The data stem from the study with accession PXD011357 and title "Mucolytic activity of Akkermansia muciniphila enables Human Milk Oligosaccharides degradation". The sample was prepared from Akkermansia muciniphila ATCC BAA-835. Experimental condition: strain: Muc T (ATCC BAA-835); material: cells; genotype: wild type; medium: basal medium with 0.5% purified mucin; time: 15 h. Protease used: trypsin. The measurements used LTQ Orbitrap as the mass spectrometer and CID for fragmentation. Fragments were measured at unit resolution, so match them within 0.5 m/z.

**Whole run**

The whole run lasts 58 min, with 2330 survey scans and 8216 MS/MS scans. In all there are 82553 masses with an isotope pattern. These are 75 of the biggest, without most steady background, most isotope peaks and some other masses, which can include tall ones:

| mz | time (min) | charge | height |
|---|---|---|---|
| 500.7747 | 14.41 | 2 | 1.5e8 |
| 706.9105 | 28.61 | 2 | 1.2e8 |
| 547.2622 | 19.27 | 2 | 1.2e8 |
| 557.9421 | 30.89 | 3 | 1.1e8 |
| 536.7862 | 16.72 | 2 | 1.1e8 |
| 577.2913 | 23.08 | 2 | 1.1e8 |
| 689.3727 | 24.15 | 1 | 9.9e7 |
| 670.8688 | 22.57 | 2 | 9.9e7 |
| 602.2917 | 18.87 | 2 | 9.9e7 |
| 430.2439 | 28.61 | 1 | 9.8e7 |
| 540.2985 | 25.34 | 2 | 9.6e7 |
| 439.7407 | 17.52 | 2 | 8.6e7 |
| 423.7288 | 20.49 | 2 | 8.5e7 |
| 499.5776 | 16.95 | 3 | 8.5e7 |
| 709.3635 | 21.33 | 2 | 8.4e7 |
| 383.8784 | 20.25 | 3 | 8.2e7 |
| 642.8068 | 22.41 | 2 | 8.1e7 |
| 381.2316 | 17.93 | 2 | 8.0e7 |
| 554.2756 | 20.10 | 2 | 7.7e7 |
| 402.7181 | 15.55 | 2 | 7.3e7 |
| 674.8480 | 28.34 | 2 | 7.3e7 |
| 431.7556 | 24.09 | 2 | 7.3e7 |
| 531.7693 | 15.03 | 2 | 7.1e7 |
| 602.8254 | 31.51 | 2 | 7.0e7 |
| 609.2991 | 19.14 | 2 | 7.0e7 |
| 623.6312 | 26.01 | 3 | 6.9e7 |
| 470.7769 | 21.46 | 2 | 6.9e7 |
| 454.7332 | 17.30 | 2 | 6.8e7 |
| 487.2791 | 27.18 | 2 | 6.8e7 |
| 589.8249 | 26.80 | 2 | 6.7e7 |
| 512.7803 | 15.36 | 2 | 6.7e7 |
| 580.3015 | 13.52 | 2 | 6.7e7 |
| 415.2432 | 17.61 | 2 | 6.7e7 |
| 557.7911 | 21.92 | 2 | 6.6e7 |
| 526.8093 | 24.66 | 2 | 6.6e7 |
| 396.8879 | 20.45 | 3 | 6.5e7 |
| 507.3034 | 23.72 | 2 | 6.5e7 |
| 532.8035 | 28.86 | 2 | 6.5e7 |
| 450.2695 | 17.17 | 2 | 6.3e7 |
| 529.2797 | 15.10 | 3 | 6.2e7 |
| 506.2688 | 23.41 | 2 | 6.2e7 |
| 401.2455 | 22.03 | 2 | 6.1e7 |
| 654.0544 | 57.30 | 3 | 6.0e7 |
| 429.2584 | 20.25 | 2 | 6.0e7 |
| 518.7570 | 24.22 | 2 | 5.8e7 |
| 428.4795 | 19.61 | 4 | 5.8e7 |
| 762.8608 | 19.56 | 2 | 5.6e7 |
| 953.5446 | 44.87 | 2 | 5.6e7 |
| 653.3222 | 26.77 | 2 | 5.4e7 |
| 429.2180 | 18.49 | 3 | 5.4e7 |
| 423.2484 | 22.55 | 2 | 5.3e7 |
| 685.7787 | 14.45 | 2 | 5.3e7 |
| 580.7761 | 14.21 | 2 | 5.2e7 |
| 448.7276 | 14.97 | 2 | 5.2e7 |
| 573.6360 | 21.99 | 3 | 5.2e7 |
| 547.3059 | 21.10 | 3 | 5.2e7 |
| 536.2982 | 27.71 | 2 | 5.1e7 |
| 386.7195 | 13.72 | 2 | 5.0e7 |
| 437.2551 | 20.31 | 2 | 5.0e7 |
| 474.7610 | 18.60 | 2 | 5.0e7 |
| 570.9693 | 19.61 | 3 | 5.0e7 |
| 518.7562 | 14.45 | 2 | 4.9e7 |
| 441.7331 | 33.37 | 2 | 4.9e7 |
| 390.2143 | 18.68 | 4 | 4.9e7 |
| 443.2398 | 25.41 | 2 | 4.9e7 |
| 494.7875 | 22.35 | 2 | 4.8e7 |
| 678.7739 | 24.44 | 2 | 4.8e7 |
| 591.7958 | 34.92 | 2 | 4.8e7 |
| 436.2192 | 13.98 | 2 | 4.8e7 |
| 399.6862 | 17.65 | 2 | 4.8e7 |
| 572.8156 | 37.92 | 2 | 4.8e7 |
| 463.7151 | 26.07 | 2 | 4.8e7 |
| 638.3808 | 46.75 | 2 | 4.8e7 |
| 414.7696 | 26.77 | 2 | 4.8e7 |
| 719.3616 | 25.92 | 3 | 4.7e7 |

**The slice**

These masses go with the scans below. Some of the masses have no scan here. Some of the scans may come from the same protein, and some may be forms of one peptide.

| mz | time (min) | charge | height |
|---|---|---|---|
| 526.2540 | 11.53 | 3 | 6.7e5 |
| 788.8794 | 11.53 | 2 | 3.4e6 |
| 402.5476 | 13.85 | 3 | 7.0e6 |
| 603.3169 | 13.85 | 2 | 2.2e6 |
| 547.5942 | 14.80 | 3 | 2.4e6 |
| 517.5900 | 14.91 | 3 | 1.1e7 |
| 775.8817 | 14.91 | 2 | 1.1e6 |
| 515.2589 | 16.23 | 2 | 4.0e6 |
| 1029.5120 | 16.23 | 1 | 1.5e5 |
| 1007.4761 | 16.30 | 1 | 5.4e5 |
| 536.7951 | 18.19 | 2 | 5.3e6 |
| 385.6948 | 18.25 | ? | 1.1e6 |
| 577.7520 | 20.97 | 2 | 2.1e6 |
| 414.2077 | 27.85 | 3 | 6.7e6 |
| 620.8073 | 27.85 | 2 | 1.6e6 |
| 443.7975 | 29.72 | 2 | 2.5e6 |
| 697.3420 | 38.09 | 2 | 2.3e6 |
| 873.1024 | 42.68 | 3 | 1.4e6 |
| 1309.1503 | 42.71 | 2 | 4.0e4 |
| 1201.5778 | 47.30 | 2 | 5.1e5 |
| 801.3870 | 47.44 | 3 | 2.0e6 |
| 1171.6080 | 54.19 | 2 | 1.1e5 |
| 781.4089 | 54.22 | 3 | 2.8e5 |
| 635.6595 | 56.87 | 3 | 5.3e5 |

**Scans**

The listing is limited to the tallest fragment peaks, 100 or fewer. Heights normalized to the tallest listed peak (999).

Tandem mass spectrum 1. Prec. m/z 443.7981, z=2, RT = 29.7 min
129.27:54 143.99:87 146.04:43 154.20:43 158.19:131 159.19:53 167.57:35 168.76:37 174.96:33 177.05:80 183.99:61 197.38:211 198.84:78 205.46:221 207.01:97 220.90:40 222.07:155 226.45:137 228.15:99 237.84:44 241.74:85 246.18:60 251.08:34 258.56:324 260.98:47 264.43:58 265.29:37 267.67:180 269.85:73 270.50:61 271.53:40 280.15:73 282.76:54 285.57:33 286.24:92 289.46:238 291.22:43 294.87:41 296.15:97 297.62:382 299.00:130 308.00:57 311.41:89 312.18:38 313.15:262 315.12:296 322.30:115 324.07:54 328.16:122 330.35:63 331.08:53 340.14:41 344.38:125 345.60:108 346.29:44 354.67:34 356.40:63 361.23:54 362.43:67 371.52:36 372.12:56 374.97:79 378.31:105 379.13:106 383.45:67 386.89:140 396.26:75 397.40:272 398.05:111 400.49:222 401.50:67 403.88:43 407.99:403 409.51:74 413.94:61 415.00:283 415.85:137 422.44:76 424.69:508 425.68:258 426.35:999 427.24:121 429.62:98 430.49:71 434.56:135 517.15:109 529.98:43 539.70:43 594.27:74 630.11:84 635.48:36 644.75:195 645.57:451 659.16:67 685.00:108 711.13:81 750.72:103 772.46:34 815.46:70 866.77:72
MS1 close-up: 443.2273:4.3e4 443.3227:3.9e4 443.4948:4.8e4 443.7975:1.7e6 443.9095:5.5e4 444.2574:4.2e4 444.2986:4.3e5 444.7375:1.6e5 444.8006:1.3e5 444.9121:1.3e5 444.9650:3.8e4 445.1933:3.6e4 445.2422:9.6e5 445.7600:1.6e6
ID: unknown

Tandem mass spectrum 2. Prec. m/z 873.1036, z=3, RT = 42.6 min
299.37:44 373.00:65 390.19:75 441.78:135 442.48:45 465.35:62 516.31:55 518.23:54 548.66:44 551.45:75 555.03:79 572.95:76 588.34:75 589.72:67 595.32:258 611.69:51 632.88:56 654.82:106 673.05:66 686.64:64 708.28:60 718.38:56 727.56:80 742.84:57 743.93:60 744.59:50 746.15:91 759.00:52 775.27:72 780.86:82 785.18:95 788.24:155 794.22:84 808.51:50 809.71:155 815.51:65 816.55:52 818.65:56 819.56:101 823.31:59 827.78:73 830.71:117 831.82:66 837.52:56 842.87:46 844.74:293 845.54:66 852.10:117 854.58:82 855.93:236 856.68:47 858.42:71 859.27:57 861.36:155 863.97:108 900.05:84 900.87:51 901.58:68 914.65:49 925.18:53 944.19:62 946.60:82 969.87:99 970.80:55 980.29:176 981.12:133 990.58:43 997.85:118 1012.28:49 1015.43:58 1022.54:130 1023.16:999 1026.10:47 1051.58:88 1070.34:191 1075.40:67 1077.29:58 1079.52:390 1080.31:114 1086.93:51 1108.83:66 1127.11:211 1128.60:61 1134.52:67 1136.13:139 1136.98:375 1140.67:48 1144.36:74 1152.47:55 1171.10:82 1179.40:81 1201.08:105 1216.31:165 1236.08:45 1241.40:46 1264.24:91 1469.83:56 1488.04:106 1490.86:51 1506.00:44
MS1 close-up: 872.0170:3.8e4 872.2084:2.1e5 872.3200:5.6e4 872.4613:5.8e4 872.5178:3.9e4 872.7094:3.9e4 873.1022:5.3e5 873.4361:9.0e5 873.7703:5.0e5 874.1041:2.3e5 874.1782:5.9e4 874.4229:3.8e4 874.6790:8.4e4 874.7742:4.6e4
ID: ESGADLPDDVKPEYAEIEAQLSLK, probability 99%
From: oligopeptidase A (Amuc_2167, B2UPU6)
Fragment annotation: 588.34 y5 | 788.24 y7 | 901.58 y8 | 1490.86 y13 | 746.15 y13++ | 1023.16 y18++ | 1136.98 y20++ | 1201.08 y22++ | 759.00 b14++ | 794.22 b15++ | 980.29 b18++ | 1015.43 b19++ | 1136.13 b21++ | 1179.40 b22++ | 1127.11 b21-H2O++ | 785.18 b8 or b15-H2O++ | 1079.52 y19++ or b20++

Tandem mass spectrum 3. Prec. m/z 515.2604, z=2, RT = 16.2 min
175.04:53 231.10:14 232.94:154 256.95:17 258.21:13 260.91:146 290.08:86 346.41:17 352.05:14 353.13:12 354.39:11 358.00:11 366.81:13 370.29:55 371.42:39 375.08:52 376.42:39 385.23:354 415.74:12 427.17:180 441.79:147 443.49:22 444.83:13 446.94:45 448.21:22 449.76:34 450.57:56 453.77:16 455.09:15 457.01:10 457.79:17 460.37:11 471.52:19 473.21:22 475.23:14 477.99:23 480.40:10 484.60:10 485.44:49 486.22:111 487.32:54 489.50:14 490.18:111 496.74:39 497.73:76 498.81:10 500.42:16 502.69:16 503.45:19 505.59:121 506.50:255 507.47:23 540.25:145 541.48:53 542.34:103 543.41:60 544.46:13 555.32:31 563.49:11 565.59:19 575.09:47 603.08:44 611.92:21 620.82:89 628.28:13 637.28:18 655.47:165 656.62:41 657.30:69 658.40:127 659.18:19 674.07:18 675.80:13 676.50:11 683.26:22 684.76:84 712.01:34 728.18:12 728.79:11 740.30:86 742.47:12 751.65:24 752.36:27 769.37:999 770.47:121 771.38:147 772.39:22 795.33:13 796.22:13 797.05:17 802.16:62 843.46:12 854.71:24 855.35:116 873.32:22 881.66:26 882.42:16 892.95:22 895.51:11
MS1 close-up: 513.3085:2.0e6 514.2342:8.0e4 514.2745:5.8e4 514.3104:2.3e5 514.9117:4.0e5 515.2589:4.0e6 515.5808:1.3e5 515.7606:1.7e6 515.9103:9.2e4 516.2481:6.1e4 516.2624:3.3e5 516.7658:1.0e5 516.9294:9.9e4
ID: FINDLHDR, probability 99%
From: oligopeptidase A (Amuc_2167, B2UPU6)
Fragment annotation: 175.04 y1 | 290.08 y2 | 427.17 y3 | 540.25 y4 | 655.47 y5 | 769.37 y6 | 385.23 y6++ | 441.79 y7++ | 375.08 b3 | 490.18 b4 | 740.30 b6 | 855.35 b7 | 752.36 y6-NH3 | 473.21 b4-NH3 | 506.50 precursor-H2O++ | 656.62 y5 isotope | 770.47 y6 isotope

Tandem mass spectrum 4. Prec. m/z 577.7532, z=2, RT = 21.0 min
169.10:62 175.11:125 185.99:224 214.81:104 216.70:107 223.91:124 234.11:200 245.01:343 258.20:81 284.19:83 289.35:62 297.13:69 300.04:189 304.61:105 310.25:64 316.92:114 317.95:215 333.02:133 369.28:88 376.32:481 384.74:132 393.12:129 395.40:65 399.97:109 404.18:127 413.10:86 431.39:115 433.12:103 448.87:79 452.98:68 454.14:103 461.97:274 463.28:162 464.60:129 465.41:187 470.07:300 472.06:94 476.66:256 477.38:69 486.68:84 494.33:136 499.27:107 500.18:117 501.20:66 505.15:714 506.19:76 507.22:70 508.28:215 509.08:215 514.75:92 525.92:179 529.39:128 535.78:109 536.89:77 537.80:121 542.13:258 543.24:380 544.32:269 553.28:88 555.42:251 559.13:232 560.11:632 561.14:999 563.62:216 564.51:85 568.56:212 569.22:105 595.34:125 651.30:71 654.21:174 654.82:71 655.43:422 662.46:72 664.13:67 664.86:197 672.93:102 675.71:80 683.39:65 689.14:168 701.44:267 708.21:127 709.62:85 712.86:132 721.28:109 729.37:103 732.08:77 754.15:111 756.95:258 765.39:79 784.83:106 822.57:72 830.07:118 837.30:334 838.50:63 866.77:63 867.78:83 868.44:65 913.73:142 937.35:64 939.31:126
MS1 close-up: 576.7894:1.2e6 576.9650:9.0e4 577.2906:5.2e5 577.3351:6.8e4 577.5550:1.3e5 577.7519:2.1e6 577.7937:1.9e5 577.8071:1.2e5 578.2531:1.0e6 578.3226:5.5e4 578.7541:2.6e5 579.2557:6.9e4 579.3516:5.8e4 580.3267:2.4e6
ID: MWEGSC[+57.0215]SIGK, probability 90%
From: oligopeptidase A (Amuc_2167, B2UPU6)
Fragment annotation: 404.18 y4 | 651.30 y6 | 708.21 y7 | 837.30 y8 | 317.95 b2 | 300.04 b2-H2O

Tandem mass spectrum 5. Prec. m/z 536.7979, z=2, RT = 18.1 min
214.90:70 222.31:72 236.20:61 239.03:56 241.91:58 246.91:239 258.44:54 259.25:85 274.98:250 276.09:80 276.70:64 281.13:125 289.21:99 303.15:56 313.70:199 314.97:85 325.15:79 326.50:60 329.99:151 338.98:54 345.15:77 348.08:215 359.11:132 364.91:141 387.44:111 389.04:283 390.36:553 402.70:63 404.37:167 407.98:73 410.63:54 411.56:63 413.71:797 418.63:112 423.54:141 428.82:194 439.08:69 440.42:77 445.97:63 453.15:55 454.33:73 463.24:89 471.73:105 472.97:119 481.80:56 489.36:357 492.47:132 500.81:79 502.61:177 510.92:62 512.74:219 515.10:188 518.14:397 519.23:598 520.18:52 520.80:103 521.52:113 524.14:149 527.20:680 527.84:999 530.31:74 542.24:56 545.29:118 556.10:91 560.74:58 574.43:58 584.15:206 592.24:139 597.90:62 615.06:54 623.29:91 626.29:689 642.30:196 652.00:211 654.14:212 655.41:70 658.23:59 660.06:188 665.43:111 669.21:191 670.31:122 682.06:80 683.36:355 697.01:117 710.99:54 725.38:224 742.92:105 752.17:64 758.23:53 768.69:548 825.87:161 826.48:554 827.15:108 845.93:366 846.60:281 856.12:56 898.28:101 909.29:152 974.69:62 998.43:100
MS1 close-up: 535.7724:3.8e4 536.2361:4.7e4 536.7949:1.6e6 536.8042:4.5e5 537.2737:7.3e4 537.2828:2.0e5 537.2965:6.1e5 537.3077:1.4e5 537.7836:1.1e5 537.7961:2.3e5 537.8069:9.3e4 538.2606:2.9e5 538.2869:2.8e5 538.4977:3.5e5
ID: FVTVHVTGGR, probability 99%
From: Arginine biosynthesis bifunctional protein ArgJ (argJ, B2UKZ7)
Fragment annotation: 289.21 y3 | 390.36 y4 | 489.36 y5 | 626.29 y6 | 313.70 y6++ | 725.38 y7 | 826.48 y8 | 413.71 y8++ | 463.24 y9++ | 348.08 b3 | 584.15 b5 | 683.36 b6 | 898.28 b9 | 665.43 b6-H2O | 655.41 a6 | 527.84 precursor-H2O++

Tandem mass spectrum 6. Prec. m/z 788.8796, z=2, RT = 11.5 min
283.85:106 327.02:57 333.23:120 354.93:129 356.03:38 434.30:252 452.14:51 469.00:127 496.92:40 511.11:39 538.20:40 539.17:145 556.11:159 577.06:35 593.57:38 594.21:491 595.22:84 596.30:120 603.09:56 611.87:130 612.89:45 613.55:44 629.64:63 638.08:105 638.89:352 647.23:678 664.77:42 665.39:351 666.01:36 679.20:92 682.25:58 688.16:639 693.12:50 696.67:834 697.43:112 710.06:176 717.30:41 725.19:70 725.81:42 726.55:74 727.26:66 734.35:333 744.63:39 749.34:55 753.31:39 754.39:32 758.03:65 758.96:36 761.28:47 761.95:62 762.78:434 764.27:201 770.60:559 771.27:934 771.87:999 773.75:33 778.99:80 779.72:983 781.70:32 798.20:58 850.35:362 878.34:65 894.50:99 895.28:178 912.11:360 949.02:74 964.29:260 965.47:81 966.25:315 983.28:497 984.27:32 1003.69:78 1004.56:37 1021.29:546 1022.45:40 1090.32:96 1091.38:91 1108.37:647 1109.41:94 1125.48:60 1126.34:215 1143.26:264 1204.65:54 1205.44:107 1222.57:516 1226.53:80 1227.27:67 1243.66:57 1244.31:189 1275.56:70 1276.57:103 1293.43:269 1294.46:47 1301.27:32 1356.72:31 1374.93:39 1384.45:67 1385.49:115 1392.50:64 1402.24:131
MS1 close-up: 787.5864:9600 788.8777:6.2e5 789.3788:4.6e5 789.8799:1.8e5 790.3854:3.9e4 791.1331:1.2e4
ID: AIVANSGNANAC[+57.0215]TGTR, probability 99%
From: Arginine biosynthesis bifunctional protein ArgJ (argJ, B2UKZ7)
Fragment annotation: 333.23 y3 | 434.30 y4 | 594.21 y5 | 665.39 y6 | 850.35 y8 | 964.29 y9 | 1021.29 y10 | 511.11 y10++ | 1108.37 y11 | 1222.57 y12 | 611.87 y12++ | 1293.43 y13 | 647.23 y13++ | 1392.50 y14 | 696.67 y14++ | 753.31 y15++ | 283.85 b3 | 354.93 b4 | 469.00 b5 | 556.11 b6 | 727.26 b8 | 798.20 b9 | 912.11 b10 | 983.28 b11 | 1143.26 b12 | 1244.31 b13 | 577.06 y5-NH3 | 761.28 y7-H2O | 1090.32 y11-H2O | 1205.44 y12-NH3 | 1275.56 y13-H2O | 452.14 b5-NH3 | 538.20 b6-H2O | 539.17 b6-NH3 | 596.30 b7-NH3 | 895.28 b10-NH3 | 1125.48 b12-H2O | 1126.34 b12-NH3 | 1226.53 b13-H2O | 1384.45 b15-H2O | 1385.49 b15-NH3 | 327.02 a4 | 779.72 precursor-H2O++ | 356.03 b4 isotope | 984.27 b11 isotope | 1022.45 y10 isotope | 1109.41 y11 isotope | 1294.46 y13 isotope

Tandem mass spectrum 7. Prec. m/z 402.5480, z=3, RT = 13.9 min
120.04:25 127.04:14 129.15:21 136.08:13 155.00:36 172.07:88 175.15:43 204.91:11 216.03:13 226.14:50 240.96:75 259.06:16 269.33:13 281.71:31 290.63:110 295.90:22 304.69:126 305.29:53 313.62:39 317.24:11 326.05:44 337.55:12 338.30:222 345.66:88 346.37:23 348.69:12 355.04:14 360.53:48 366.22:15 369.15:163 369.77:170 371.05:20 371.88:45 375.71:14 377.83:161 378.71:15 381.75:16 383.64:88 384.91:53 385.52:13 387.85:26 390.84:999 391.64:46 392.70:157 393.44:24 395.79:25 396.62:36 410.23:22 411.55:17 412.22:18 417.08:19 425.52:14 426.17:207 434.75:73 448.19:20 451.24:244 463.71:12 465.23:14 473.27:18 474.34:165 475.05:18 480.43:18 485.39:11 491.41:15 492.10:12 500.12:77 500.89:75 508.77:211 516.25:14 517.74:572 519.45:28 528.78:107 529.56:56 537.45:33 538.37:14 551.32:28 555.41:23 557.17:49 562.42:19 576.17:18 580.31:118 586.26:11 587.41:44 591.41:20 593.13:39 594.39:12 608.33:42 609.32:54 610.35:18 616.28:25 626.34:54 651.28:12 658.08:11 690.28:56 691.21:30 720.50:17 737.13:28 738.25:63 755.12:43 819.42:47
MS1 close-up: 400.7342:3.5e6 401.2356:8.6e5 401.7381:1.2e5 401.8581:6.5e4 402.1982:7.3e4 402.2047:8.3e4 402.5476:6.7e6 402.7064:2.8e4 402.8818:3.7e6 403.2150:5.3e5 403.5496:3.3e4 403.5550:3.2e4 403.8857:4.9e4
ID: GNSKPAAELYR, probability 99%
From: oligopeptidase A (Amuc_2167, B2UPU6)
Fragment annotation: 175.15 y1 | 338.30 y2 | 451.24 y3 | 580.31 y4 | 290.63 y4++ | 819.42 y7 | 410.23 y7++ | 474.34 y8++ | 517.74 y9++ | 345.66 y9+++ | 383.64 y10+++ | 172.07 b2 | 555.41 b6 | 626.34 b7 | 313.62 b7++ | 434.75 b9++ | 508.77 y9-H2O++ | 155.00 b2-NH3 | 304.69 b7-H2O++ | 369.15 b4-H2O or b8-H2O++ | 426.17 b9-NH3++ or b9-H2O++

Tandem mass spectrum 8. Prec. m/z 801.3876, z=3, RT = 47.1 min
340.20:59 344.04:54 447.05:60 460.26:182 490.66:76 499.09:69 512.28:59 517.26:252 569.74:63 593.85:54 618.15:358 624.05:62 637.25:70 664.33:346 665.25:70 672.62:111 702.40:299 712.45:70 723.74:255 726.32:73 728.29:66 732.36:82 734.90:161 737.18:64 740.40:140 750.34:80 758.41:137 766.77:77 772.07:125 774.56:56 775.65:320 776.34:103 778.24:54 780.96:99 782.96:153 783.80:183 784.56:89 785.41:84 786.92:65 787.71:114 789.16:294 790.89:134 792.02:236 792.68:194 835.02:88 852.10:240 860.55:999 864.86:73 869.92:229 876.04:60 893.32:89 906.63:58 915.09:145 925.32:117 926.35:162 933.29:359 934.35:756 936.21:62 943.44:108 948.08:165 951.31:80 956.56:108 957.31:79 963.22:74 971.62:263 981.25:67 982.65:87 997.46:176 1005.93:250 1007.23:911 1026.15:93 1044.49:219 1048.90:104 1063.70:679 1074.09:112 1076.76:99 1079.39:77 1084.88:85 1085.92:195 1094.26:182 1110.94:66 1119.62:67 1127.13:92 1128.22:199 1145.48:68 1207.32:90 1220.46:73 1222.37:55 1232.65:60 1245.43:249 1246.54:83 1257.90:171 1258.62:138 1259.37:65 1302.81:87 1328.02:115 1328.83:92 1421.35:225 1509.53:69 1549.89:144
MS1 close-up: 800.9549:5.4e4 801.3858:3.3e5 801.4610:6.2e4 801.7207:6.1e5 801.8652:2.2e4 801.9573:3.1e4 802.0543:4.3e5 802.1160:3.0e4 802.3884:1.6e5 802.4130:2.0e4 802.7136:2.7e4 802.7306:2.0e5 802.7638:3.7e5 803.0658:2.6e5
ID: TIC[+57.0215]DQPLESLTYESTFGALEK, probability 99%
From: oligopeptidase A (Amuc_2167, B2UPU6)
Fragment annotation: 460.26 y4 | 517.26 y5 | 664.33 y6 | 852.10 y8 | 981.25 y9 | 1245.43 y11 | 723.74 y13++ | 787.71 y14++ | 893.32 y16++ | 618.15 b5 | 1044.49 b9 | 1258.62 b11 | 775.65 b13++ | 869.92 b15++ | 943.44 b16++ | 1007.23 b18++ | 1063.70 b19++ | 702.40 b12-H2O++ | 766.77 b13-H2O++ | 934.35 b16-H2O++ | 1119.62 b20-H2O++ | 665.25 y6 isotope | 1246.54 y11 isotope

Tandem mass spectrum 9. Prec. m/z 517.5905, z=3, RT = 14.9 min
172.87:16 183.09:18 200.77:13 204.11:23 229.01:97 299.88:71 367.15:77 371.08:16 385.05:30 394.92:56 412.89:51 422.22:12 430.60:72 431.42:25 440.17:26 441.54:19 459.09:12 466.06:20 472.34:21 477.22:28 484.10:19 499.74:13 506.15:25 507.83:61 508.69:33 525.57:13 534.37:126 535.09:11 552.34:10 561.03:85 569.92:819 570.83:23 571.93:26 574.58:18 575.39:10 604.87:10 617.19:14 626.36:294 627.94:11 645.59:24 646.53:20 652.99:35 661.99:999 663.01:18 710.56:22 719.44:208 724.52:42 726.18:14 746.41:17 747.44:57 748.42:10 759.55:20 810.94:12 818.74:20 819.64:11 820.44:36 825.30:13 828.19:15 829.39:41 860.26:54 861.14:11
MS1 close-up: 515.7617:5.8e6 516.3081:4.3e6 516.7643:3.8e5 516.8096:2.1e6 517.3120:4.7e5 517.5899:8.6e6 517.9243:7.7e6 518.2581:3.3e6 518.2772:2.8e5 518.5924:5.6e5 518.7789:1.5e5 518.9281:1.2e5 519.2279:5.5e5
ID: LDALANGHGTEEAPR, probability 99%
From: oligopeptidase A (Amuc_2167, B2UPU6)
Fragment annotation: 477.22 y9++ | 534.37 y10++ | 569.92 y11++ | 626.36 y12++ | 661.99 y13++ | 719.44 y14++ | 229.01 b2 | 299.88 b3 | 412.89 b4 | 385.05 a4 | 561.03 y11-NH3++ or y11-H2O++

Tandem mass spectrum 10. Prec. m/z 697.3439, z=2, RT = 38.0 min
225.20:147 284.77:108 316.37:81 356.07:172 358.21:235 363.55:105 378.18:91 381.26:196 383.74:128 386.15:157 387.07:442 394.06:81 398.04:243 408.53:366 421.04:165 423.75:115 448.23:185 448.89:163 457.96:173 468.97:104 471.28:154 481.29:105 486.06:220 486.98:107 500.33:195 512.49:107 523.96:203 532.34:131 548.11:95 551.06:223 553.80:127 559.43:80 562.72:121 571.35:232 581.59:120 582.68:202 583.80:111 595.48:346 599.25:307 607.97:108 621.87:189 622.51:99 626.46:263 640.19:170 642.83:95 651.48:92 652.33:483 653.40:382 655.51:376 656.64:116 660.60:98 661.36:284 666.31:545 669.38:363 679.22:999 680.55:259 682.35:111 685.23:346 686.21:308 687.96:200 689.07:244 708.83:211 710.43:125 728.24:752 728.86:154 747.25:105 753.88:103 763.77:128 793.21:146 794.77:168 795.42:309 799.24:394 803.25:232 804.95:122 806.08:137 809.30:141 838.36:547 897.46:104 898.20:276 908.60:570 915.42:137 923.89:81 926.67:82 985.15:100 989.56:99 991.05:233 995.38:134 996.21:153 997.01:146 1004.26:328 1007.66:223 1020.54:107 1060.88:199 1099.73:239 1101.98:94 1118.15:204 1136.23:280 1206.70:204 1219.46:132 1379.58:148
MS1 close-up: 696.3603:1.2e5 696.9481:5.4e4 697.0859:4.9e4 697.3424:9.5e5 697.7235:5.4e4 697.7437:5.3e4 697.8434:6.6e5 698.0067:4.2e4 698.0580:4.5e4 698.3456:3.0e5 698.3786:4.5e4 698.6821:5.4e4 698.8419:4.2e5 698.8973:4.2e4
ID: WAEVLEADAFSR, probability 99%
From: oligopeptidase A (Amuc_2167, B2UPU6)
Fragment annotation: 666.31 y6 | 795.42 y7 | 908.60 y8 | 387.07 b3 | 486.06 b4 | 599.25 b5 | 728.24 b6 | 799.24 b7 | 1219.46 b11 | 559.43 y10-H2O++ | 571.35 a5 | 595.48 y5 or y11-H2O++

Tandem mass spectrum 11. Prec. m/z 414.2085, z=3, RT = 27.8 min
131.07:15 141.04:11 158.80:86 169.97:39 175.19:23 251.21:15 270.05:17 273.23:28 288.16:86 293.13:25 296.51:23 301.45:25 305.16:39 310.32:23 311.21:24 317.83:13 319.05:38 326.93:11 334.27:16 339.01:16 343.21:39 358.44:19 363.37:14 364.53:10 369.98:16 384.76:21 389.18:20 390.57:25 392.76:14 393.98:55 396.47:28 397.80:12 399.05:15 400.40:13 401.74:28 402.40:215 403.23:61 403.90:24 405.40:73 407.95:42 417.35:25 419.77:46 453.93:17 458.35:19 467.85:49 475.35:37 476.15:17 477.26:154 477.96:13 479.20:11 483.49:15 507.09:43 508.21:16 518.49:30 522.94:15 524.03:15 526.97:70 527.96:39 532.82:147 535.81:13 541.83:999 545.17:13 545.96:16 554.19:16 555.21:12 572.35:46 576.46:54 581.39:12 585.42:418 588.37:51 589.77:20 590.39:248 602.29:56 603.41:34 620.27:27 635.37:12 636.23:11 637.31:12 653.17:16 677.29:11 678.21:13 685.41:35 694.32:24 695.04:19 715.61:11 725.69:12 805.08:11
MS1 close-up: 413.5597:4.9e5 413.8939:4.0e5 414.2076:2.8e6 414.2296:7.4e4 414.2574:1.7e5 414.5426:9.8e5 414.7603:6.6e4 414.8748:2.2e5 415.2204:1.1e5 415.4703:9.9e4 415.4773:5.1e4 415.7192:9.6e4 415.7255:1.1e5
ID: ASEDLHLGWGR, probability 99%
From: oligopeptidase A (Amuc_2167, B2UPU6)
Fragment annotation: 175.19 y1 | 475.35 y4 | 588.37 y5 | 419.77 y7++ | 477.26 y8++ | 541.83 y9++ | 585.42 y10++ | 288.16 b3 | 532.82 y9-H2O++

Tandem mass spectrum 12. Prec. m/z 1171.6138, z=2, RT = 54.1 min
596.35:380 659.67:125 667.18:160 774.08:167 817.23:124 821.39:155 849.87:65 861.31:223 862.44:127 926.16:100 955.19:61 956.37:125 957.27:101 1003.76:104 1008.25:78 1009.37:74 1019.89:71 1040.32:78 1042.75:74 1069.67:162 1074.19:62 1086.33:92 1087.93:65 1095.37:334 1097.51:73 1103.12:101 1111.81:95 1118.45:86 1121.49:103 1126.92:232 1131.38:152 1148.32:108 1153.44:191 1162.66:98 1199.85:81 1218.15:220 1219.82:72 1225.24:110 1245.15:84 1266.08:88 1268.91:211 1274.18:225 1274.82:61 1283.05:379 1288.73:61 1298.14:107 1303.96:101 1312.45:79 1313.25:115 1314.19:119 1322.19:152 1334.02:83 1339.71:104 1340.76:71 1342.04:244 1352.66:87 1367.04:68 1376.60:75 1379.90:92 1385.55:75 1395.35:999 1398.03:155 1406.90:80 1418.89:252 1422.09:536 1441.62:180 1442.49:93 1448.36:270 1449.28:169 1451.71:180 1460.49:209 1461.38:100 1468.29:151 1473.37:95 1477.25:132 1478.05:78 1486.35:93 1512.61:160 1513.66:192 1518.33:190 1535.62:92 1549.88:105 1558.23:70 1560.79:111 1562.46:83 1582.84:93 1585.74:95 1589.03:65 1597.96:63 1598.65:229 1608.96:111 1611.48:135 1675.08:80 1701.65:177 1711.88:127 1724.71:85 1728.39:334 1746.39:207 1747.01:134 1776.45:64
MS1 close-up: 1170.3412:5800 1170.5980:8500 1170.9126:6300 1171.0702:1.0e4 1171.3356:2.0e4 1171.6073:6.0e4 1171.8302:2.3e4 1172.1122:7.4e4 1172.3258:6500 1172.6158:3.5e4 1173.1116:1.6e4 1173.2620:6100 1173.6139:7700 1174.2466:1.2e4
ID: EAIGEMLPEVVAFSSSVPLNPR, probability 90%
From: oligopeptidase A (Amuc_2167, B2UPU6)
Fragment annotation: 596.35 y5 | 956.37 y9 | 1598.65 y15 | 1711.88 y16 | 1560.79 b15 | 1162.66 precursor-H2O++

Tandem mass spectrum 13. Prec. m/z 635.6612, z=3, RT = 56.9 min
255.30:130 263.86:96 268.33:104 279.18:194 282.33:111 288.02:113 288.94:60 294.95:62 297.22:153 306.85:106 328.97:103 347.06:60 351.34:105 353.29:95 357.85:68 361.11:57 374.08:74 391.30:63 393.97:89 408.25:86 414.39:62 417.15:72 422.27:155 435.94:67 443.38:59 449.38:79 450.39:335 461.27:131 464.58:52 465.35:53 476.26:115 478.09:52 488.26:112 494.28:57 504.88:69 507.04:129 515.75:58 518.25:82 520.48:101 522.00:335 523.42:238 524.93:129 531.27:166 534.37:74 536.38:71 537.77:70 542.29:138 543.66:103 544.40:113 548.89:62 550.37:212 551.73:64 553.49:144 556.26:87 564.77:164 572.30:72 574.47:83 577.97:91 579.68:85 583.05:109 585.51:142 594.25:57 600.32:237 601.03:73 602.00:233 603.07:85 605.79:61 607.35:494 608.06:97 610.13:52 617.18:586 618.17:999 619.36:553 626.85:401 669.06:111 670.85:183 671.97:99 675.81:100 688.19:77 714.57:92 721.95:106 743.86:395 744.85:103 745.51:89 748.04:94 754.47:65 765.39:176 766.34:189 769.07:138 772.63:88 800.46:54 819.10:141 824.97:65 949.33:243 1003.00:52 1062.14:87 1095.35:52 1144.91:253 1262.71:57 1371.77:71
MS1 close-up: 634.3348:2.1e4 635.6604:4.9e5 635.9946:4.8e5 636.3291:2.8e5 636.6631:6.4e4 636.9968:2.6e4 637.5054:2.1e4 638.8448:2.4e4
ID: GGEYDNEALIAEILELR, probability 60%; else other, probability 40%
From: oligopeptidase A (Amuc_2167, B2UPU6), if the peptide is right
Fragment annotation: 288.02 y2 | 417.15 y3 | 772.63 y6 | 422.27 y7++ | 522.00 b5 | 765.39 b7 | 949.33 b9 | 688.19 b13++ | 754.47 y6-H2O | 618.17 b6-H2O | 800.46 b15-H2O++

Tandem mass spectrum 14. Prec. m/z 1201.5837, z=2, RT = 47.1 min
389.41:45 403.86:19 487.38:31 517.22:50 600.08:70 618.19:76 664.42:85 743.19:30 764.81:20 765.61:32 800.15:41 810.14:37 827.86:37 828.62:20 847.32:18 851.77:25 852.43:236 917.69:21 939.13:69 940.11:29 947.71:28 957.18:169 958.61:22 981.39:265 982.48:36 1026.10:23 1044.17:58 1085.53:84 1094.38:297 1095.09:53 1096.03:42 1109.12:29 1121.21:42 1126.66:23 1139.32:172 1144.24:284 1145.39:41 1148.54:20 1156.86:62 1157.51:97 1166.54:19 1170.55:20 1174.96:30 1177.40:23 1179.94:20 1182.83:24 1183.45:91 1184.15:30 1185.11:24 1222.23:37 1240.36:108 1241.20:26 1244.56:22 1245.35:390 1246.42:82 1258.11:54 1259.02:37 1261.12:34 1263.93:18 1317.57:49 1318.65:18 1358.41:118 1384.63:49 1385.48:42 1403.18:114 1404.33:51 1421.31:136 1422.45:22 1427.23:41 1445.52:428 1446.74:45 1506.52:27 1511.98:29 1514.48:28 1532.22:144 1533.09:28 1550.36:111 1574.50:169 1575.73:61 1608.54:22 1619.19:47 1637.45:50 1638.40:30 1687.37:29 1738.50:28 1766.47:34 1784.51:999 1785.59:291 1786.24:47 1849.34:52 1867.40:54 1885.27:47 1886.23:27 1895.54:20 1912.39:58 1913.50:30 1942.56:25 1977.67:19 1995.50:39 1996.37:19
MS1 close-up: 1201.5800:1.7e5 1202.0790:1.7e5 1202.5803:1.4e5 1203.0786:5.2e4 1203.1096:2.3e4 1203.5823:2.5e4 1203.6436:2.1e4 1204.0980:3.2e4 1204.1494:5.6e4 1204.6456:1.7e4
The same neutral mass as scan 8, in a different charge state and at about the same time. The peaks in common include that scan's b5, b9, y5, y6, y8, y9 and y11.
ID: TIC[+57.0215]DQPLESLTYESTFGALEK, probability 99%
From: oligopeptidase A (Amuc_2167, B2UPU6)
Fragment annotation: 517.22 y5 | 664.42 y6 | 852.43 y8 | 981.39 y9 | 1144.24 y10 | 1245.35 y11 | 1358.41 y12 | 1445.52 y13 | 1574.50 y14 | 1784.51 y16 | 1094.38 y19++ | 618.19 b5 | 957.18 b8 | 1044.17 b9 | 1157.51 b10 | 1421.31 b12 | 1550.36 b13 | 1637.45 b14 | 1738.50 b15 | 1942.56 b17 | 1085.53 y19-H2O++ | 600.08 b5-H2O | 810.14 b7-H2O | 939.13 b8-H2O | 1026.10 b9-H2O | 1139.32 b10-H2O | 1240.36 b11-H2O | 800.15 a7 | 982.48 y9 isotope | 1145.39 y10 isotope | 1246.42 y11 isotope | 1422.45 b12 isotope | 1638.40 b14 isotope | 1785.59 y16 isotope

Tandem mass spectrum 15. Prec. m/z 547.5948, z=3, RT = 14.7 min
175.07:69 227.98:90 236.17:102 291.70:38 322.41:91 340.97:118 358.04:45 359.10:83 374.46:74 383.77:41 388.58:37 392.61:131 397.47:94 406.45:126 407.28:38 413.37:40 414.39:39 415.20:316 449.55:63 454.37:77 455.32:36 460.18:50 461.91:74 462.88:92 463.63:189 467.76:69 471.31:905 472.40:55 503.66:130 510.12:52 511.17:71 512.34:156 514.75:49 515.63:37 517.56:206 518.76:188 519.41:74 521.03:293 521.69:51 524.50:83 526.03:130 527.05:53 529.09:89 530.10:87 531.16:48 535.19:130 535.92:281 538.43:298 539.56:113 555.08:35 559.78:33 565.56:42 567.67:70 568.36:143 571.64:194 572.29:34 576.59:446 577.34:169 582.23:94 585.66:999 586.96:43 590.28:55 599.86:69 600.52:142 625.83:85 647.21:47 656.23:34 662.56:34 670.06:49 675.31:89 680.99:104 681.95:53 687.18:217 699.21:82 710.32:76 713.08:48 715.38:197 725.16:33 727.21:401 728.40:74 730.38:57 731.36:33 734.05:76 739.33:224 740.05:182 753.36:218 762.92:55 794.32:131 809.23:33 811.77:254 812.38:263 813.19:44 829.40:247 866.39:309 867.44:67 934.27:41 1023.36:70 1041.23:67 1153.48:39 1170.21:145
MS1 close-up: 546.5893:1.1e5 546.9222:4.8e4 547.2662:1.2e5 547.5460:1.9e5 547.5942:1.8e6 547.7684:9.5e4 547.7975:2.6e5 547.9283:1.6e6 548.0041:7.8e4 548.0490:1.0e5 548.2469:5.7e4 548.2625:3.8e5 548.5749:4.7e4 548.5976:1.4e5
ID: IM[+15.9949]HLDSVNDEPAQR, probability 98%
From: oligopeptidase A (Amuc_2167, B2UPU6)
Fragment annotation: 175.07 y1 | 471.31 y4 | 236.17 y4++ | 715.38 y6 | 829.40 y7 | 415.20 y7++ | 812.38 b7 | 463.63 b8++ | 585.66 b10++ | 734.05 b13++ | 512.34 b9-H2O++ | 1153.48 b10-NH3 | 472.40 y4 isotope | 813.19 b7 isotope

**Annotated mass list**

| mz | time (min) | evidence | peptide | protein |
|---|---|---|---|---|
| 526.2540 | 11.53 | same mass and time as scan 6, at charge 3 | AIVANSGNANAC[+57.0215]TGTR | argJ |
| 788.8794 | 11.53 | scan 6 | AIVANSGNANAC[+57.0215]TGTR | argJ |
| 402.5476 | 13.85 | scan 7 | GNSKPAAELYR | oligopeptidase A (B2UPU6) |
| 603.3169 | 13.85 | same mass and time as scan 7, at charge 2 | GNSKPAAELYR | oligopeptidase A (B2UPU6) |
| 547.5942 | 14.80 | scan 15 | IM[+15.9949]HLDSVNDEPAQR | oligopeptidase A (B2UPU6) |
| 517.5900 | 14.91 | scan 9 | LDALANGHGTEEAPR | oligopeptidase A (B2UPU6) |
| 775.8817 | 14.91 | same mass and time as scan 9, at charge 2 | LDALANGHGTEEAPR | oligopeptidase A (B2UPU6) |
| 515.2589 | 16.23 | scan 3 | FINDLHDR | oligopeptidase A (B2UPU6) |
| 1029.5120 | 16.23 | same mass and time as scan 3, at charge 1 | FINDLHDR | oligopeptidase A (B2UPU6) |
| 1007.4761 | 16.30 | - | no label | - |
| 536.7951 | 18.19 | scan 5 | FVTVHVTGGR | argJ |
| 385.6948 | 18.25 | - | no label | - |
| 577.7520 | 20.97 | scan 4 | MWEGSC[+57.0215]SIGK | oligopeptidase A (B2UPU6) |
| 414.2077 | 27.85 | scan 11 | ASEDLHLGWGR | oligopeptidase A (B2UPU6) |
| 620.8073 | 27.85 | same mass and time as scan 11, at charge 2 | ASEDLHLGWGR | oligopeptidase A (B2UPU6) |
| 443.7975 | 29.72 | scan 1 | no label | - |
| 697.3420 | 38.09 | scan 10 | WAEVLEADAFSR | oligopeptidase A (B2UPU6) |
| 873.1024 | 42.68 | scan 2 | ESGADLPDDVKPEYAEIEAQLSLK | oligopeptidase A (B2UPU6) |
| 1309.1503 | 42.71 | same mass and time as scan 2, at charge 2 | ESGADLPDDVKPEYAEIEAQLSLK | oligopeptidase A (B2UPU6) |
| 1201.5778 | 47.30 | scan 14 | TIC[+57.0215]DQPLESLTYESTFGALEK | oligopeptidase A (B2UPU6) |
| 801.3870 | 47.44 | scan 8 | TIC[+57.0215]DQPLESLTYESTFGALEK | oligopeptidase A (B2UPU6) |
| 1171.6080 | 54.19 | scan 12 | EAIGEMLPEVVAFSSSVPLNPR | oligopeptidase A (B2UPU6) |
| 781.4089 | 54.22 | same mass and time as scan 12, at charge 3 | EAIGEMLPEVVAFSSSVPLNPR | oligopeptidase A (B2UPU6) |
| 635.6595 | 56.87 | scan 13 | GGEYDNEALIAEILELR (uncertain) | oligopeptidase A (B2UPU6), if the peptide is right |

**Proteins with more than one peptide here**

- Scans 2, 3, 4, 7, 8, 9, 10, 11, 12, 14 and 15: 10 peptides of oligopeptidase A (Amuc_2167, B2UPU6). These scans cover residues 39-106, 140-163, 201-215, 241-250, 298-305, 637-648 and 671-681 of its 700 residues. Scan 13 may belong here too.
- Scans 5 and 6: 2 peptides of Arginine biosynthesis bifunctional protein ArgJ (argJ, B2UKZ7). These scans cover residues 77-92 and 283-292 of its 417 residues.